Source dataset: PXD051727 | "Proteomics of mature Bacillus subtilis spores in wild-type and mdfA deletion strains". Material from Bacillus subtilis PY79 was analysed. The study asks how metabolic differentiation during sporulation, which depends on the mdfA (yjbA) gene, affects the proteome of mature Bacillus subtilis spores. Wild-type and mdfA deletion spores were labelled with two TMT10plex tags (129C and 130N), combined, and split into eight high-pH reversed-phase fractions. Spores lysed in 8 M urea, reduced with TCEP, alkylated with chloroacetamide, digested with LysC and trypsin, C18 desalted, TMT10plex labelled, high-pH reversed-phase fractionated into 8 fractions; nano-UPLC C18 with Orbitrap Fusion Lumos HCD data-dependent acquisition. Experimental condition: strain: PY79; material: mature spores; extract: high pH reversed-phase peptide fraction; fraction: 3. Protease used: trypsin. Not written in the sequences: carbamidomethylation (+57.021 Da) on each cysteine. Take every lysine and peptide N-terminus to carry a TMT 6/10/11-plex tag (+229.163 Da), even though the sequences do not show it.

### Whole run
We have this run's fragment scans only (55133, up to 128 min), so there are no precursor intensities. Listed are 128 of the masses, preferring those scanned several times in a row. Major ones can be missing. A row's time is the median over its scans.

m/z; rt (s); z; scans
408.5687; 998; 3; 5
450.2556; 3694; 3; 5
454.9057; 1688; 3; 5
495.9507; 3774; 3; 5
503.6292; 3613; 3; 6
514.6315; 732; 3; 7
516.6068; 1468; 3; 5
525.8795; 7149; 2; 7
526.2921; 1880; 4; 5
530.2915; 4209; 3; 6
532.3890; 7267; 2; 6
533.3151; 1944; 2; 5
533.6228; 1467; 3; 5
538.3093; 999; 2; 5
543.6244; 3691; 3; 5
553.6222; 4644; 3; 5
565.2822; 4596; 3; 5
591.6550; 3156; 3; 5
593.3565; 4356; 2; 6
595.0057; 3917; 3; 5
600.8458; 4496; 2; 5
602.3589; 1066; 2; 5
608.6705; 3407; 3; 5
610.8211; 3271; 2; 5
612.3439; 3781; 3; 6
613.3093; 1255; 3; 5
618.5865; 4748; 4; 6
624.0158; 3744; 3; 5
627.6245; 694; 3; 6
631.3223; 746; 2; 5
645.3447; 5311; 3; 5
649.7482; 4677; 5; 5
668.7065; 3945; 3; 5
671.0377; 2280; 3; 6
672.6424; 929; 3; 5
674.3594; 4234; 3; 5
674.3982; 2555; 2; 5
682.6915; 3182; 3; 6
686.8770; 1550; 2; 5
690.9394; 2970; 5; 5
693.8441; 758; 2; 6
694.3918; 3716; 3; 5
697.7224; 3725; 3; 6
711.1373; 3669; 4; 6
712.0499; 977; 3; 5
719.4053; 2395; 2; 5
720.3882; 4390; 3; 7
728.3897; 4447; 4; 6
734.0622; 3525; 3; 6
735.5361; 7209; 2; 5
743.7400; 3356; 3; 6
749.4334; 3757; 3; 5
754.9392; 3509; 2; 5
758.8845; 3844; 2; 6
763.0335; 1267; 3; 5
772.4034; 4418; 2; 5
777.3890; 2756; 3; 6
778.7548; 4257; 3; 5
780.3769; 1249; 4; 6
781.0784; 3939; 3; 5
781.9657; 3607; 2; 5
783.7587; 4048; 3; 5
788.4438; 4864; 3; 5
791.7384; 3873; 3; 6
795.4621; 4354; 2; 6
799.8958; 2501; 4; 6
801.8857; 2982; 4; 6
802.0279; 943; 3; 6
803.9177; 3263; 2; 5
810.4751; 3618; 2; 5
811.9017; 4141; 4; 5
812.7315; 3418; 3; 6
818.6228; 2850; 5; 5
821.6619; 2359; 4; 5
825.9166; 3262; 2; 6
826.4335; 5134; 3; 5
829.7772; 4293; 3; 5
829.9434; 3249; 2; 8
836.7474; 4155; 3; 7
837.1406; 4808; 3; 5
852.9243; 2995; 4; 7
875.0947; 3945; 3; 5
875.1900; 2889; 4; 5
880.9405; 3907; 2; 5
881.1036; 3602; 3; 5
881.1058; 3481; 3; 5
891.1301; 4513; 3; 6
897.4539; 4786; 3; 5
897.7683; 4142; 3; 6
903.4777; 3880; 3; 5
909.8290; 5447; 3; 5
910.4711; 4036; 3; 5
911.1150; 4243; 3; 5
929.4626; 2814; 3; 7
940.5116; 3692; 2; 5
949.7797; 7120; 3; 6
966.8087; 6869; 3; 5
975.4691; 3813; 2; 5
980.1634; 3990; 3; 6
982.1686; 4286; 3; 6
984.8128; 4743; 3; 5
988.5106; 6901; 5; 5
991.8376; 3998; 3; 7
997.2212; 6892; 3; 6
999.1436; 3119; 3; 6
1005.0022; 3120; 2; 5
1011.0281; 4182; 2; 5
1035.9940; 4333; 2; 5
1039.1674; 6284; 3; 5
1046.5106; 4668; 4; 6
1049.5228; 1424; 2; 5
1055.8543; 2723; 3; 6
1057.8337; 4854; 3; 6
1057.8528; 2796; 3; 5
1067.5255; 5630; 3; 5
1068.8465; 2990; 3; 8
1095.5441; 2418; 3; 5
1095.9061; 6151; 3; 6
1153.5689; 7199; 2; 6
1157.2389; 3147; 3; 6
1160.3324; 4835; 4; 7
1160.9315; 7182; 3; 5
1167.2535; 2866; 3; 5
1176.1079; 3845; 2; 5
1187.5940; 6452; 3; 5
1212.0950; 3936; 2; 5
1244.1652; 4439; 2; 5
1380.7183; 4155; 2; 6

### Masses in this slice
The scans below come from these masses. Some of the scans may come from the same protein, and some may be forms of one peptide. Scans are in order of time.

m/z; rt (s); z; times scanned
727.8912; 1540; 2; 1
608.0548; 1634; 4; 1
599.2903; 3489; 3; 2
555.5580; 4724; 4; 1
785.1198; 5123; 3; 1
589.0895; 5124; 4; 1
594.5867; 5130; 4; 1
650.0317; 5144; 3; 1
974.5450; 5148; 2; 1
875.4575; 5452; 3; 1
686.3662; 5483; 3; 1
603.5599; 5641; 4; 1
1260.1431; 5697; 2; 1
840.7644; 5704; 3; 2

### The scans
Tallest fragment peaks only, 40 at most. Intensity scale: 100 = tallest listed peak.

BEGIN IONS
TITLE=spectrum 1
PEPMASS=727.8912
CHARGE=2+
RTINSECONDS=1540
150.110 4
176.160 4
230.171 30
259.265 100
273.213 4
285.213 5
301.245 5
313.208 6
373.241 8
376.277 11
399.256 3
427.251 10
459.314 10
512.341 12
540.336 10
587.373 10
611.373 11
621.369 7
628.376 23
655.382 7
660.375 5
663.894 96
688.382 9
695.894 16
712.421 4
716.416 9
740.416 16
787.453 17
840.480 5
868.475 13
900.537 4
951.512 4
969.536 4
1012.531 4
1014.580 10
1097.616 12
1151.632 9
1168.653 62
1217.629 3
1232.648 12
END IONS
Top candidate: M[+15.9949]NIAEQM[+15.9949]K
Estimated confidence: weak
From: Arginine--tRNA ligase (argS, P46906), if the peptide is right
Assignments: 230.17 = intact tag; 376.28 = y(1); 427.25 = b(2)-CH4SO; 459.31 = y(2)-CH4SO; 540.34 = b(3)-CH4SO; 587.37 = y(3)-CH4SO; 611.37 = b(4)-CH4SO; 695.89 = prec-CH4SO 2+; 716.42 = y(4)-CH4SO; 740.42 = b(5)-CH4SO; 787.45 = y(5)-CH4SO; 868.48 = b(6)-CH4SO; 900.54 = y(6)-CH4SO; 1014.58 = y(7)-CH4SO

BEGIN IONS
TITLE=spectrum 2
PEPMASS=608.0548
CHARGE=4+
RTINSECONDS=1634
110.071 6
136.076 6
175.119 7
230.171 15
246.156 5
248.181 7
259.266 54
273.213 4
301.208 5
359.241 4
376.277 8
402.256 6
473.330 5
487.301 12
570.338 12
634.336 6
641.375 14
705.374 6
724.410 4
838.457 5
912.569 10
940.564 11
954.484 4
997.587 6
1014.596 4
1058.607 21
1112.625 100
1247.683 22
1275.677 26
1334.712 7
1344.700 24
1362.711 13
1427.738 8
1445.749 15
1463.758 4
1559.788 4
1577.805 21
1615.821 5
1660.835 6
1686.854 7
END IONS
Top candidate: DKTHGDYSTNM[+15.9949]AM[+15.9949]QLAR
Estimated confidence: very strong
From: Arginine--tRNA ligase (argS, P46906)
Assignments: 110.07 = Imm-H; 136.08 = Imm-Y; 175.12 = y(1); 230.17 = intact tag; 246.16 = y(2); 359.24 = y(3); 402.26 = b(3) 2+; 487.30 = y(4); 570.34 = y(5)-CH4SO; 634.34 = y(5); 641.38 = y(6)-CH4SO; 705.37 = y(6); 912.57 = a(4); 940.56 = b(4); 997.59 = b(5); 1247.68 = a(7); 1275.68 = b(7); 1334.71 = a(8); 1344.70 = b(8)-H2O; 1362.71 = b(8); 1445.75 = b(9)-H2O; 1463.76 = b(9); 1559.79 = b(10)-H2O; 1577.81 = b(10); 1660.84 = b(11)-CH4SO

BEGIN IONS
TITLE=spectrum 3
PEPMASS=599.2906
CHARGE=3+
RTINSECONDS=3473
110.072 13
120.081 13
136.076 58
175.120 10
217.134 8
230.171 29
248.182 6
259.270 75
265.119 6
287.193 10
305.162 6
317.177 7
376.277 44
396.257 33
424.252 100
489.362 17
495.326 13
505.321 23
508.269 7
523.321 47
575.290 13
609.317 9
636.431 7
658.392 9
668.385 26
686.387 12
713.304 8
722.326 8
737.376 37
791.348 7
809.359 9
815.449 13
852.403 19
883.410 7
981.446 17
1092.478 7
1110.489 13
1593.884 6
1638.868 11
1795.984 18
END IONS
Top candidate: GHVYEEDGATWFR
Estimated confidence: very strong
From: Arginine--tRNA ligase (argS, P46906)
Assignments: 110.07 = Imm-H; 120.08 = Imm-F; 136.08 = Imm-Y; 175.12 = y(1); 230.17 = intact tag; 287.19 = b(1); 305.16 = y(4) 2+; 396.26 = a(2); 424.25 = b(2); 495.33 = a(3); 508.27 = y(3); 523.32 = b(3); 609.32 = y(4); 658.39 = a(4); 686.39 = b(4); 737.38 = y(6); 852.40 = y(7); 981.45 = y(8); 1092.48 = y(9)-H2O; 1110.49 = y(9)

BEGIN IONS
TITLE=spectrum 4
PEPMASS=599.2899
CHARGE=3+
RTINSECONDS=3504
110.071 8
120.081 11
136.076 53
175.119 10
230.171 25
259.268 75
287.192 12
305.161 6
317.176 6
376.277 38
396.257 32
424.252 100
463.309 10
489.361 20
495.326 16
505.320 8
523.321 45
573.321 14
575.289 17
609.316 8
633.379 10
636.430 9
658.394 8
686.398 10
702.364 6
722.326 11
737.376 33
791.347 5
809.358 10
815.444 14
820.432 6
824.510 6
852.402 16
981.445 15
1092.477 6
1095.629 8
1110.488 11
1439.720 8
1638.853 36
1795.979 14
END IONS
Same precursor as scan 3. Recurring here: that scan's b(3), y(1), y(4), y(4) 2+, y(6), y(7), y(8) and y(9).
Top candidate: GHVYEEDGATWFR
Estimated confidence: very strong
From: Arginine--tRNA ligase (argS, P46906)
Assignments: 110.07 = Imm-H; 120.08 = Imm-F; 136.08 = Imm-Y; 175.12 = y(1); 230.17 = intact tag; 287.19 = b(1); 305.16 = y(4) 2+; 396.26 = a(2); 424.25 = b(2); 495.33 = a(3); 523.32 = b(3); 609.32 = y(4); 737.38 = y(6); 852.40 = y(7); 981.45 = y(8); 1092.48 = y(9)-H2O; 1110.49 = y(9)

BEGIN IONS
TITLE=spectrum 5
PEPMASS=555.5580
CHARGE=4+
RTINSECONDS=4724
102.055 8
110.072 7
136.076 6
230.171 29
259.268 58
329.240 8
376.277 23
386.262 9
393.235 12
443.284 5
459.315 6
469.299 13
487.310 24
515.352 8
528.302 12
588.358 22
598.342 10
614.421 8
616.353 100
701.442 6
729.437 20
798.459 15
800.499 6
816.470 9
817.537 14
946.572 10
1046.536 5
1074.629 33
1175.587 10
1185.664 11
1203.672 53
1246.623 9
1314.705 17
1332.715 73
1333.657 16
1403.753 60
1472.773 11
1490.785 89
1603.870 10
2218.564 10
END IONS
Top candidate: VGTELSAEEQEWVRK
Estimated confidence: very strong
From: Glutamate--tRNA ligase (gltX, P22250)
Assignments: 102.06 = Imm-E; 230.17 = intact tag; 329.24 = b(1); 376.28 = y(1); 386.26 = b(2); 459.32 = a(3); 469.30 = b(3)-H2O; 487.31 = b(3); 515.35 = y(2)-NH3; 588.36 = a(4); 598.34 = b(4)-H2O; 614.42 = y(3)-NH3; 616.35 = b(4); 701.44 = a(5); 729.44 = b(5); 798.46 = b(6)-H2O; 800.50 = y(4)-NH3; 816.47 = b(6); 946.57 = y(5); 1074.63 = y(6); 1185.66 = y(7)-H2O; 1203.67 = y(7); 1314.71 = y(8)-H2O; 1332.72 = y(8); 1403.75 = y(9); 1472.77 = y(10)-H2O; 1490.79 = y(10); 1603.87 = y(11)

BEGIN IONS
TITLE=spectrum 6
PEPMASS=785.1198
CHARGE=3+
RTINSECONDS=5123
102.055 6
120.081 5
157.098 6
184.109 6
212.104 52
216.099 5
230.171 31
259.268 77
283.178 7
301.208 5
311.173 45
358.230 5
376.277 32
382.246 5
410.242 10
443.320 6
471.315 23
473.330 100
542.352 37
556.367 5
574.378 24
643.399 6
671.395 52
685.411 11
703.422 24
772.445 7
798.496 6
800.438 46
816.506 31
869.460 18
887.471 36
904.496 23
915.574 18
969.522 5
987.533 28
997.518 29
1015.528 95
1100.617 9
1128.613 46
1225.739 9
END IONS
Top candidate: AGLAEESQIPNVVLETPK
Estimated confidence: very strong
From: Arginine--tRNA ligase (argS, P46906)
Assignments: 102.06 = Imm-E; 184.11 = internal PN-CO; 212.10 = internal PN; 216.10 = internal SQ; 230.17 = intact tag; 301.21 = b(1); 311.17 = internal PNV; 358.23 = b(2); 376.28 = y(1); 410.24 = internal PNVV; 443.32 = a(3); 471.32 = b(3); 473.33 = y(2); 542.35 = b(4); 556.37 = y(3)-H2O; 574.38 = y(3); 643.40 = a(5); 671.40 = b(5); 685.41 = y(4)-H2O; 703.42 = y(4); 772.45 = a(6); 798.50 = y(5)-H2O; 800.44 = b(6); 816.51 = y(5); 869.46 = b(7)-H2O; 887.47 = b(7); 915.57 = y(6); 987.53 = a(8); 997.52 = b(8)-H2O; 1015.53 = b(8); 1100.62 = a(9); 1128.61 = b(9); 1225.74 = y(9)

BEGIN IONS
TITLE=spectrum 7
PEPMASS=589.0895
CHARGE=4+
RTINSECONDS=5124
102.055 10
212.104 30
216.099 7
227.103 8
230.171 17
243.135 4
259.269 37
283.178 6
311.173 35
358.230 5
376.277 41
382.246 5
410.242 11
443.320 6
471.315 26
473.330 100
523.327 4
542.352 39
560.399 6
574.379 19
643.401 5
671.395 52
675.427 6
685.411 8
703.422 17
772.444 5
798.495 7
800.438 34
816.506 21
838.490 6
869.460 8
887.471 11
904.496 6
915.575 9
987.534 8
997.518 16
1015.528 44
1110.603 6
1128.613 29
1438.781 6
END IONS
The same neutral mass as scan 6, at another charge and at about the same time. Recurring here: that scan's b(8), b(9), y(1), y(2), y(3), y(4), y(5) and y(6).
Top candidate: AGLAEESQIPNVVLETPK
Estimated confidence: very strong
From: Arginine--tRNA ligase (argS, P46906)
Assignments: 102.06 = Imm-E; 212.10 = internal PN; 216.10 = internal SQ; 230.17 = intact tag; 243.14 = internal LE; 311.17 = internal PNV; 358.23 = b(2); 376.28 = y(1); 410.24 = internal PNVV; 443.32 = a(3); 471.32 = b(3); 473.33 = y(2); 523.33 = internal PNVVL; 542.35 = b(4); 574.38 = y(3); 643.40 = a(5); 671.40 = b(5); 685.41 = y(4)-H2O; 703.42 = y(4); 772.44 = a(6); 798.50 = y(5)-H2O; 800.44 = b(6); 816.51 = y(5); 869.46 = b(7)-H2O; 887.47 = b(7); 915.58 = y(6); 987.53 = a(8); 997.52 = b(8)-H2O; 1015.53 = b(8); 1110.60 = b(9)-H2O; 1128.61 = b(9); 1438.78 = b(12)

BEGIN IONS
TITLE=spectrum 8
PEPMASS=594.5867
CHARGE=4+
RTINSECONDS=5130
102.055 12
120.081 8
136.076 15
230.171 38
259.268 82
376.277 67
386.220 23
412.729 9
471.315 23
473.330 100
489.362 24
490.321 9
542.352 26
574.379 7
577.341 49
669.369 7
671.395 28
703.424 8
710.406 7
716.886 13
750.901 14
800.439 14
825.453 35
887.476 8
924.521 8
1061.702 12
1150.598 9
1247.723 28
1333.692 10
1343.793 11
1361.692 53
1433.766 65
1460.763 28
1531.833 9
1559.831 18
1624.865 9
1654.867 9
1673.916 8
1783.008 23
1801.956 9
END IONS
Top candidate: no confident match

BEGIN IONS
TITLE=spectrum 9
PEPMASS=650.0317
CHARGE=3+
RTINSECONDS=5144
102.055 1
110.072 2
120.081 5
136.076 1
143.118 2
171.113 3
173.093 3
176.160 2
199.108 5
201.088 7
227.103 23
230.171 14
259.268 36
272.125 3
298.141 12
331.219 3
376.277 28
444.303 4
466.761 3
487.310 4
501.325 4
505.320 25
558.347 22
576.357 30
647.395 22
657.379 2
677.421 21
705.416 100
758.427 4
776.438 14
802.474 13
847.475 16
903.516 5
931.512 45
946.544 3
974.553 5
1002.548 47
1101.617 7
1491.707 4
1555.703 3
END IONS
Top candidate: TIGGFPEAVAEAAEK
Estimated confidence: very strong
From: Arginine--tRNA ligase (argS, P46906)
Assignments: 102.06 = Imm-E; 120.08 = Imm-F; 143.12 = internal IG-CO; 171.11 = internal IG; 173.09 = internal EA-CO; 199.11 = internal PE-CO; 201.09 = internal EA; 227.10 = internal PE; 230.17 = intact tag; 272.13 = internal AEA; 298.14 = internal PEA; 331.22 = b(1); 376.28 = y(1); 444.30 = b(2); 487.31 = y(2)-H2O; 501.33 = b(3); 505.32 = y(2); 558.35 = b(4); 576.36 = y(3); 647.40 = y(4); 677.42 = a(5); 705.42 = b(5); 758.43 = y(5)-H2O; 776.44 = y(5); 802.47 = b(6); 847.48 = y(6); 903.52 = a(7); 931.51 = b(7); 946.54 = y(7); 974.55 = prec 2+; 1002.55 = b(8); 1101.62 = b(9)

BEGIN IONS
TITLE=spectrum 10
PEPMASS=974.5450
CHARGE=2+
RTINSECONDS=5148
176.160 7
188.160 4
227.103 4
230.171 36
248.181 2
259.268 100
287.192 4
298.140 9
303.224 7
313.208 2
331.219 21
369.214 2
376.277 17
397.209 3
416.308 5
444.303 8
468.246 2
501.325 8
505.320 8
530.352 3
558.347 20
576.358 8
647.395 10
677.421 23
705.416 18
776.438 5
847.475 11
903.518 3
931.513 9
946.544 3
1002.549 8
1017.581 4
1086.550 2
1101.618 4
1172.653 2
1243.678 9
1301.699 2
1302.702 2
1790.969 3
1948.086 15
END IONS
The same neutral mass as scan 9, at another charge and at about the same time. Recurring here: scan 9's b(9), y(1), y(2), y(3), y(4), y(5), y(6) and y(7).
Top candidate: TIGGFPEAVAEAAEK
Estimated confidence: very strong
From: Arginine--tRNA ligase (argS, P46906)
Assignments: 227.10 = internal PE; 230.17 = intact tag; 298.14 = internal PEA; 303.22 = a(1); 331.22 = b(1); 376.28 = y(1); 397.21 = internal PEAV; 416.31 = a(2); 444.30 = b(2); 468.25 = internal PEAVA; 501.33 = b(3); 505.32 = y(2); 530.35 = a(4); 558.35 = b(4); 576.36 = y(3); 647.40 = y(4); 677.42 = a(5); 705.42 = b(5); 776.44 = y(5); 847.48 = y(6); 903.52 = a(7); 931.51 = b(7); 946.54 = y(7); 1002.55 = b(8); 1017.58 = y(8); 1101.62 = b(9); 1172.65 = b(10); 1243.68 = y(10); 1301.70 = b(11); 1302.70 = b(11) 13C; 1948.09 = prec

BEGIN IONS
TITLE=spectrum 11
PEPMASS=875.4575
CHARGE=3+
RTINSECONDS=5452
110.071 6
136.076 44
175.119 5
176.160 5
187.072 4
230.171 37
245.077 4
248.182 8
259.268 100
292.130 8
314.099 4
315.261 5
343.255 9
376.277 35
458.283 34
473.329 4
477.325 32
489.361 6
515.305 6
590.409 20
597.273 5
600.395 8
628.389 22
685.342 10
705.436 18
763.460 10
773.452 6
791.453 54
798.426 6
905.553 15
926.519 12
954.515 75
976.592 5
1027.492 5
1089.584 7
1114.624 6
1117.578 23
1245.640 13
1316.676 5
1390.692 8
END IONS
Top candidate: EYYINDAGNQINNLALSVEVR
Estimated confidence: strong
From: Arginine--tRNA ligase (argS, P46906)
Assignments: 136.08 = Imm-Y; 175.12 = y(1); 230.17 = intact tag; 685.34 = b(3); 773.45 = y(7); 798.43 = b(4); 1027.49 = b(6); 1114.62 = y(10)

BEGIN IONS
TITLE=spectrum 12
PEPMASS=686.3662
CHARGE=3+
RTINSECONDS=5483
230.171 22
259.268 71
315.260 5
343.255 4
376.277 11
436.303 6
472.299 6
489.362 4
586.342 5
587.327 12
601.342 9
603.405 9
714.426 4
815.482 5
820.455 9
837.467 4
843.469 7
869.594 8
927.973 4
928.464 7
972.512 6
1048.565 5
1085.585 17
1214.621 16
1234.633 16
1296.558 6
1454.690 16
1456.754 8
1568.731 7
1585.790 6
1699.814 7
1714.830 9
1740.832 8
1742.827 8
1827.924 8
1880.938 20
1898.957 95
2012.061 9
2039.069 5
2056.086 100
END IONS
Top candidate: LEELEEFTPDNIK, carrying a sodium ion in place of a proton (+21.982 Da) at an undetermined site
Estimated confidence: strong
From: Glutamate--tRNA ligase (gltX, P22250)
Assignments: 230.17 = intact tag; 315.26 = a(1); 343.26 = b(1); 376.28 = y(1); 472.30 = b(2); 489.36 = y(2); 601.34 = b(3); 603.41 = y(3); 714.43 = b(4); 837.47 = y(5); 843.47 = b(5); 972.51 = b(6); 1085.59 = y(7); 1214.62 = y(8); 1454.69 = b(10); 1456.75 = y(10); 1568.73 = b(11); 1585.79 = y(11); 1714.83 = y(12)

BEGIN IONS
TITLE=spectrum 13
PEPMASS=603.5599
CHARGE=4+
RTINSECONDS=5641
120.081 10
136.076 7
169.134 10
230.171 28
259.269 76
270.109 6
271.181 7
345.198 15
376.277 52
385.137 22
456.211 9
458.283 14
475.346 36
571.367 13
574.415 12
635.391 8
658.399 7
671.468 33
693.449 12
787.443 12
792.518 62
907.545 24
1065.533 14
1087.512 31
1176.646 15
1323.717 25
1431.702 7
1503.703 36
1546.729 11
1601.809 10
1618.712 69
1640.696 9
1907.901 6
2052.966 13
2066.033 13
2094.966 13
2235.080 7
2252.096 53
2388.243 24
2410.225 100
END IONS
Top candidate: no confident match

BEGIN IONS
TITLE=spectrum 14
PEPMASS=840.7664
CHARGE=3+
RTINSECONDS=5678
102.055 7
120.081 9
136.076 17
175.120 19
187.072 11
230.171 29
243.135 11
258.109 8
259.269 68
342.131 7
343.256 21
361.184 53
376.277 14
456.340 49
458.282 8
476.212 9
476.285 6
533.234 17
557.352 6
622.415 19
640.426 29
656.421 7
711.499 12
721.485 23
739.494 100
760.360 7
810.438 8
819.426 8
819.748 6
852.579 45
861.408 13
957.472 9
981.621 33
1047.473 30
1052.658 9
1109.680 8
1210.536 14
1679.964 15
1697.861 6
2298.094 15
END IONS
Top candidate: LIPSVLEAGEAYGETNIGN[+0.9840]GER picked at isotope +1
Estimated confidence: strong
From: Arginine--tRNA ligase (argS, P46906)
Assignments: 102.06 = Imm-E; 136.08 = Imm-Y; 175.12 = y(1); 187.07 = internal GE; 230.17 = intact tag; 243.14 = internal LE; 258.11 = internal EAG; 343.26 = b(1); 361.18 = y(3); 456.34 = b(2); 476.21 = y(4); 533.23 = y(5); 622.42 = b(4)-H2O; 640.43 = b(4); 711.50 = a(5); 721.49 = b(5)-H2O; 739.49 = b(5); 760.36 = y(7); 852.58 = b(6); 861.41 = y(8); 981.62 = b(7); 1047.47 = y(10); 1052.66 = b(8); 1109.68 = b(9); 1210.54 = y(11)

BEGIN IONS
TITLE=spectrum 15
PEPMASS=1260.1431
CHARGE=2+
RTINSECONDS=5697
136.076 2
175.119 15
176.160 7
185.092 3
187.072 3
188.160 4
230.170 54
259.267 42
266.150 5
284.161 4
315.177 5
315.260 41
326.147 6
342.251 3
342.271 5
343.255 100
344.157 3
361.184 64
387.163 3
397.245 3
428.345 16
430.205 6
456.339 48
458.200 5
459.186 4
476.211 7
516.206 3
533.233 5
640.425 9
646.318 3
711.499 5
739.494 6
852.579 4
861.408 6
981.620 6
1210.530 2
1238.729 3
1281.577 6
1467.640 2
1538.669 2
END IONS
Top candidate: LIPSVLEAGEAYGETNIGN[+0.9840]GER
Estimated confidence: very strong
From: Arginine--tRNA ligase (argS, P46906)
Assignments: 136.08 = Imm-Y; 175.12 = y(1); 185.09 = internal PS; 187.07 = internal GE; 230.17 = intact tag; 266.15 = internal PSV-H2O; 284.16 = internal PSV; 315.26 = a(1); 343.26 = b(1); 344.16 = y(3)-NH3; 361.18 = y(3); 397.25 = internal IPSV; 428.35 = a(2); 456.34 = b(2); 458.20 = y(4)-H2O; 459.19 = y(4)-NH3; 476.21 = y(4); 516.21 = y(5)-NH3; 533.23 = y(5); 640.43 = b(4); 646.32 = y(6); 711.50 = a(5); 739.49 = b(5); 852.58 = b(6); 861.41 = y(8); 981.62 = b(7); 1210.53 = y(11); 1238.73 = b(10); 1281.58 = y(12); 1467.64 = y(14); 1538.67 = y(15)

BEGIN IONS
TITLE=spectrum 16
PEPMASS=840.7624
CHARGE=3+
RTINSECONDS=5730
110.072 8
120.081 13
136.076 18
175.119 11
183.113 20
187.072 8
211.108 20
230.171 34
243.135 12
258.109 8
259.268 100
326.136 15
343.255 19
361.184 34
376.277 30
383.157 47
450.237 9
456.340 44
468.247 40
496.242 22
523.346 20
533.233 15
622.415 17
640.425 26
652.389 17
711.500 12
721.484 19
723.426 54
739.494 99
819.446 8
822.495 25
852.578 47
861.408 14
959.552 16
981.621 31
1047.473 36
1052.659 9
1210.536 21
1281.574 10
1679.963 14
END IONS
Top candidate: LIPSVLEAGEAYGETNIGN[+0.9840]GER picked at isotope +1
Estimated confidence: strong
From: Arginine--tRNA ligase (argS, P46906)
Assignments: 136.08 = Imm-Y; 175.12 = y(1); 187.07 = internal GE; 230.17 = intact tag; 243.14 = internal LE; 258.11 = internal EAG; 343.26 = b(1); 361.18 = y(3); 456.34 = b(2); 533.23 = y(5); 622.42 = b(4)-H2O; 640.43 = b(4); 711.50 = a(5); 721.48 = b(5)-H2O; 739.49 = b(5); 852.58 = b(6); 861.41 = y(8); 981.62 = b(7); 1047.47 = y(10); 1052.66 = b(8); 1210.54 = y(11); 1281.57 = y(12)

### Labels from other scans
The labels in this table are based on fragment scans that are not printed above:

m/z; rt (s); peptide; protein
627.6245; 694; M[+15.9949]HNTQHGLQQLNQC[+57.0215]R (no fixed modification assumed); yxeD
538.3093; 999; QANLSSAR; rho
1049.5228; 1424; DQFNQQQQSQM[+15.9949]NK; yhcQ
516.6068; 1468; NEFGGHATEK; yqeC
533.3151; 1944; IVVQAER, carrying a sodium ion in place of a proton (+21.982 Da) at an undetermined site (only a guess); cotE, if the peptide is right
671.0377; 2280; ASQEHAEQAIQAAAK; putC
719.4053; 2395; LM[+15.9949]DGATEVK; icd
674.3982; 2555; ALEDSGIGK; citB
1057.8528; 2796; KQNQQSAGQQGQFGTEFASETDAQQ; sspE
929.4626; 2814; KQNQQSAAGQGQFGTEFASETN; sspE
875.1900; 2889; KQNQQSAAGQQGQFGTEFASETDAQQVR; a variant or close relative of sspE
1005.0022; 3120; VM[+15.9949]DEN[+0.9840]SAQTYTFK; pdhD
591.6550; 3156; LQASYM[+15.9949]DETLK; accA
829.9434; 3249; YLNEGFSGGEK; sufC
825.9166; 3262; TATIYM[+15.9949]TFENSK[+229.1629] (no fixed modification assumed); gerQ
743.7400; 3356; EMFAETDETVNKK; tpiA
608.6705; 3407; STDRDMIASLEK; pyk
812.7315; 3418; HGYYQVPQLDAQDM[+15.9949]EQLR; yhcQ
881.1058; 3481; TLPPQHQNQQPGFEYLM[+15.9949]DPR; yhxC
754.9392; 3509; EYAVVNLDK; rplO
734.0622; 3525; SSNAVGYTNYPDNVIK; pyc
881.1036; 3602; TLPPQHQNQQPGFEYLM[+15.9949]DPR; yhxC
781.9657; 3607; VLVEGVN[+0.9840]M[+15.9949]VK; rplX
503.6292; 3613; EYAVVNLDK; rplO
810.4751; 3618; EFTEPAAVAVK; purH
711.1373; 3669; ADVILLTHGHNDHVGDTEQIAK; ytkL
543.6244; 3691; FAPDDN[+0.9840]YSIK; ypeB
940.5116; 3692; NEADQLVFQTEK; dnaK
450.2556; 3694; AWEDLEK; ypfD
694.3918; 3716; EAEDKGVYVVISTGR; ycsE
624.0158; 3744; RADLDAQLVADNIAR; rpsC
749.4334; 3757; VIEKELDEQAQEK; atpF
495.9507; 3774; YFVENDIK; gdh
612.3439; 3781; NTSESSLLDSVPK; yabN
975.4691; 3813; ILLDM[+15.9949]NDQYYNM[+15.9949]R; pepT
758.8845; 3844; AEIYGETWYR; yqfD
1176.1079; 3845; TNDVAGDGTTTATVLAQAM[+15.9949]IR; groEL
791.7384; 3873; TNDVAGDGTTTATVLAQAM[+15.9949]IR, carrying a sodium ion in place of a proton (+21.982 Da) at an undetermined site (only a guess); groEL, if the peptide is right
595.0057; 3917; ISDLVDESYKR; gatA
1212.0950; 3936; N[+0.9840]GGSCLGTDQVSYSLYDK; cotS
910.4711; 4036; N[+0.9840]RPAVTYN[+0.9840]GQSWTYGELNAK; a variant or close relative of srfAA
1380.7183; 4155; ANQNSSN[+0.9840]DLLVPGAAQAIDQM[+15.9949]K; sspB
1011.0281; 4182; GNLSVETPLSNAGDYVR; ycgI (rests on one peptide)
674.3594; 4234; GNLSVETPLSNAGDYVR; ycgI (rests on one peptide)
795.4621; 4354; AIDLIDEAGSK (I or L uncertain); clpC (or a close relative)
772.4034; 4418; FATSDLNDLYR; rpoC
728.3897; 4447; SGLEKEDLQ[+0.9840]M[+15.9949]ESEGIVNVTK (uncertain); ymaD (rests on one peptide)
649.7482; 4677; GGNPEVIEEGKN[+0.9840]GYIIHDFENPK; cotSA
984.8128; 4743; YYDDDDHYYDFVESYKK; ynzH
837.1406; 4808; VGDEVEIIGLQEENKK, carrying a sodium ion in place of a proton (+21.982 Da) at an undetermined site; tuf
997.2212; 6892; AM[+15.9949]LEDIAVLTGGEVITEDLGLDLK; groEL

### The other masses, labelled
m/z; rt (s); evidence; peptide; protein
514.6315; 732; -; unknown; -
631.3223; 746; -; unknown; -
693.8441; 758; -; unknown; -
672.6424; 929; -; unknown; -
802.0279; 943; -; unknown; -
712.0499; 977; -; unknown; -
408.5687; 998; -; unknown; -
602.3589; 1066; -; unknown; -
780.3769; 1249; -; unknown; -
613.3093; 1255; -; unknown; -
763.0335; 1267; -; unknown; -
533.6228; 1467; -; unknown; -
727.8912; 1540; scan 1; M[+15.9949]NIAEQM[+15.9949]K (uncertain); argS, if the peptide is right
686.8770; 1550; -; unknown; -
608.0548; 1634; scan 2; DKTHGDYSTNM[+15.9949]AM[+15.9949]QLAR; argS
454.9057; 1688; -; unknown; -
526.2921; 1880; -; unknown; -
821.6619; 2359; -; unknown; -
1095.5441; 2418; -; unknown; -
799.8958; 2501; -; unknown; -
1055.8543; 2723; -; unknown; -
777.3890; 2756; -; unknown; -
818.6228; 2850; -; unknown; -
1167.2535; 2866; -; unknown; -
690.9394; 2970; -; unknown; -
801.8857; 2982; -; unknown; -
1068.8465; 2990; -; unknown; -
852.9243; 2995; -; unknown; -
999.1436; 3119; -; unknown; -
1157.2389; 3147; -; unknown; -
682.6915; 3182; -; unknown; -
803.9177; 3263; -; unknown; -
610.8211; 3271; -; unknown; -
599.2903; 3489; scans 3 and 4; GHVYEEDGATWFR; argS
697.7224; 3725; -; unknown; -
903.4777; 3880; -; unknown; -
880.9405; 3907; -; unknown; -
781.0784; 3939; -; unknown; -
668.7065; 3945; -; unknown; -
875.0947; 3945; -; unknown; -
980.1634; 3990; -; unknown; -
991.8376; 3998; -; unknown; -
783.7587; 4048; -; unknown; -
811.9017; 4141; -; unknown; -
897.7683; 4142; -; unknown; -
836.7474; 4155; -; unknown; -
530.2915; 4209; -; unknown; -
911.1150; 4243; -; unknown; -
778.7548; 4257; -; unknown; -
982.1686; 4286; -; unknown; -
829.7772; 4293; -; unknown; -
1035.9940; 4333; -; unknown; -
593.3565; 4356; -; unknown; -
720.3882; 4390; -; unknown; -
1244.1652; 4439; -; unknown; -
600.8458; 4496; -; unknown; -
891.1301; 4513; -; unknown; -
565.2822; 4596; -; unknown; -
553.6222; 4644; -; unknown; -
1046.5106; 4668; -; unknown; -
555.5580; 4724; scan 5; VGTELSAEEQEWVRK; gltX
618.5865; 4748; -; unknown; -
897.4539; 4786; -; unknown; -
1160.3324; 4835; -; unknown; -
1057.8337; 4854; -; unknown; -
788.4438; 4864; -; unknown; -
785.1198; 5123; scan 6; AGLAEESQIPNVVLETPK; argS
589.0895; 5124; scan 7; AGLAEESQIPNVVLETPK; argS
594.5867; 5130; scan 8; unknown; -
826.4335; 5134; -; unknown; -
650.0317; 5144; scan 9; TIGGFPEAVAEAAEK; argS
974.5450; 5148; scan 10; TIGGFPEAVAEAAEK; argS
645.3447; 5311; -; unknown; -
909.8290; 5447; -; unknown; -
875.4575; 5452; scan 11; EYYINDAGNQINNLALSVEVR; argS
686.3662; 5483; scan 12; LEELEEFTPDNIK, carrying a sodium ion in place of a proton (+21.982 Da) at an undetermined site; gltX
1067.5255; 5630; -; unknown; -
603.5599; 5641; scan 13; unknown; -
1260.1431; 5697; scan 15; LIPSVLEAGEAYGETNIGN[+0.9840]GER; argS
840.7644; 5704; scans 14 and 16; LIPSVLEAGEAYGETNIGN[+0.9840]GER picked at isotope +1; argS
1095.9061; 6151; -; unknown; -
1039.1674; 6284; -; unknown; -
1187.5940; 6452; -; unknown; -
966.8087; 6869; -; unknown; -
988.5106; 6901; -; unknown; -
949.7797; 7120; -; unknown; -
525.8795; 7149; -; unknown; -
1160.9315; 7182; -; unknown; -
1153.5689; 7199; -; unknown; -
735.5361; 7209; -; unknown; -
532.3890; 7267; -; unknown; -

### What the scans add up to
- Scans 2, 3, 4, 6, 7, 9, 10, 11, 14, 15 and 16: 6 peptides of Arginine--tRNA ligase (argS, P46906). These scans cover residues 22-56, 103-124, 166-186, 283-295 and 478-492 of its 556 residues. Scan 1 may belong here too.
- Scans 5 and 12: 2 peptides of Glutamate--tRNA ligase (gltX, P22250). These scans cover residues 351-365 and 418-430 of its 483 residues.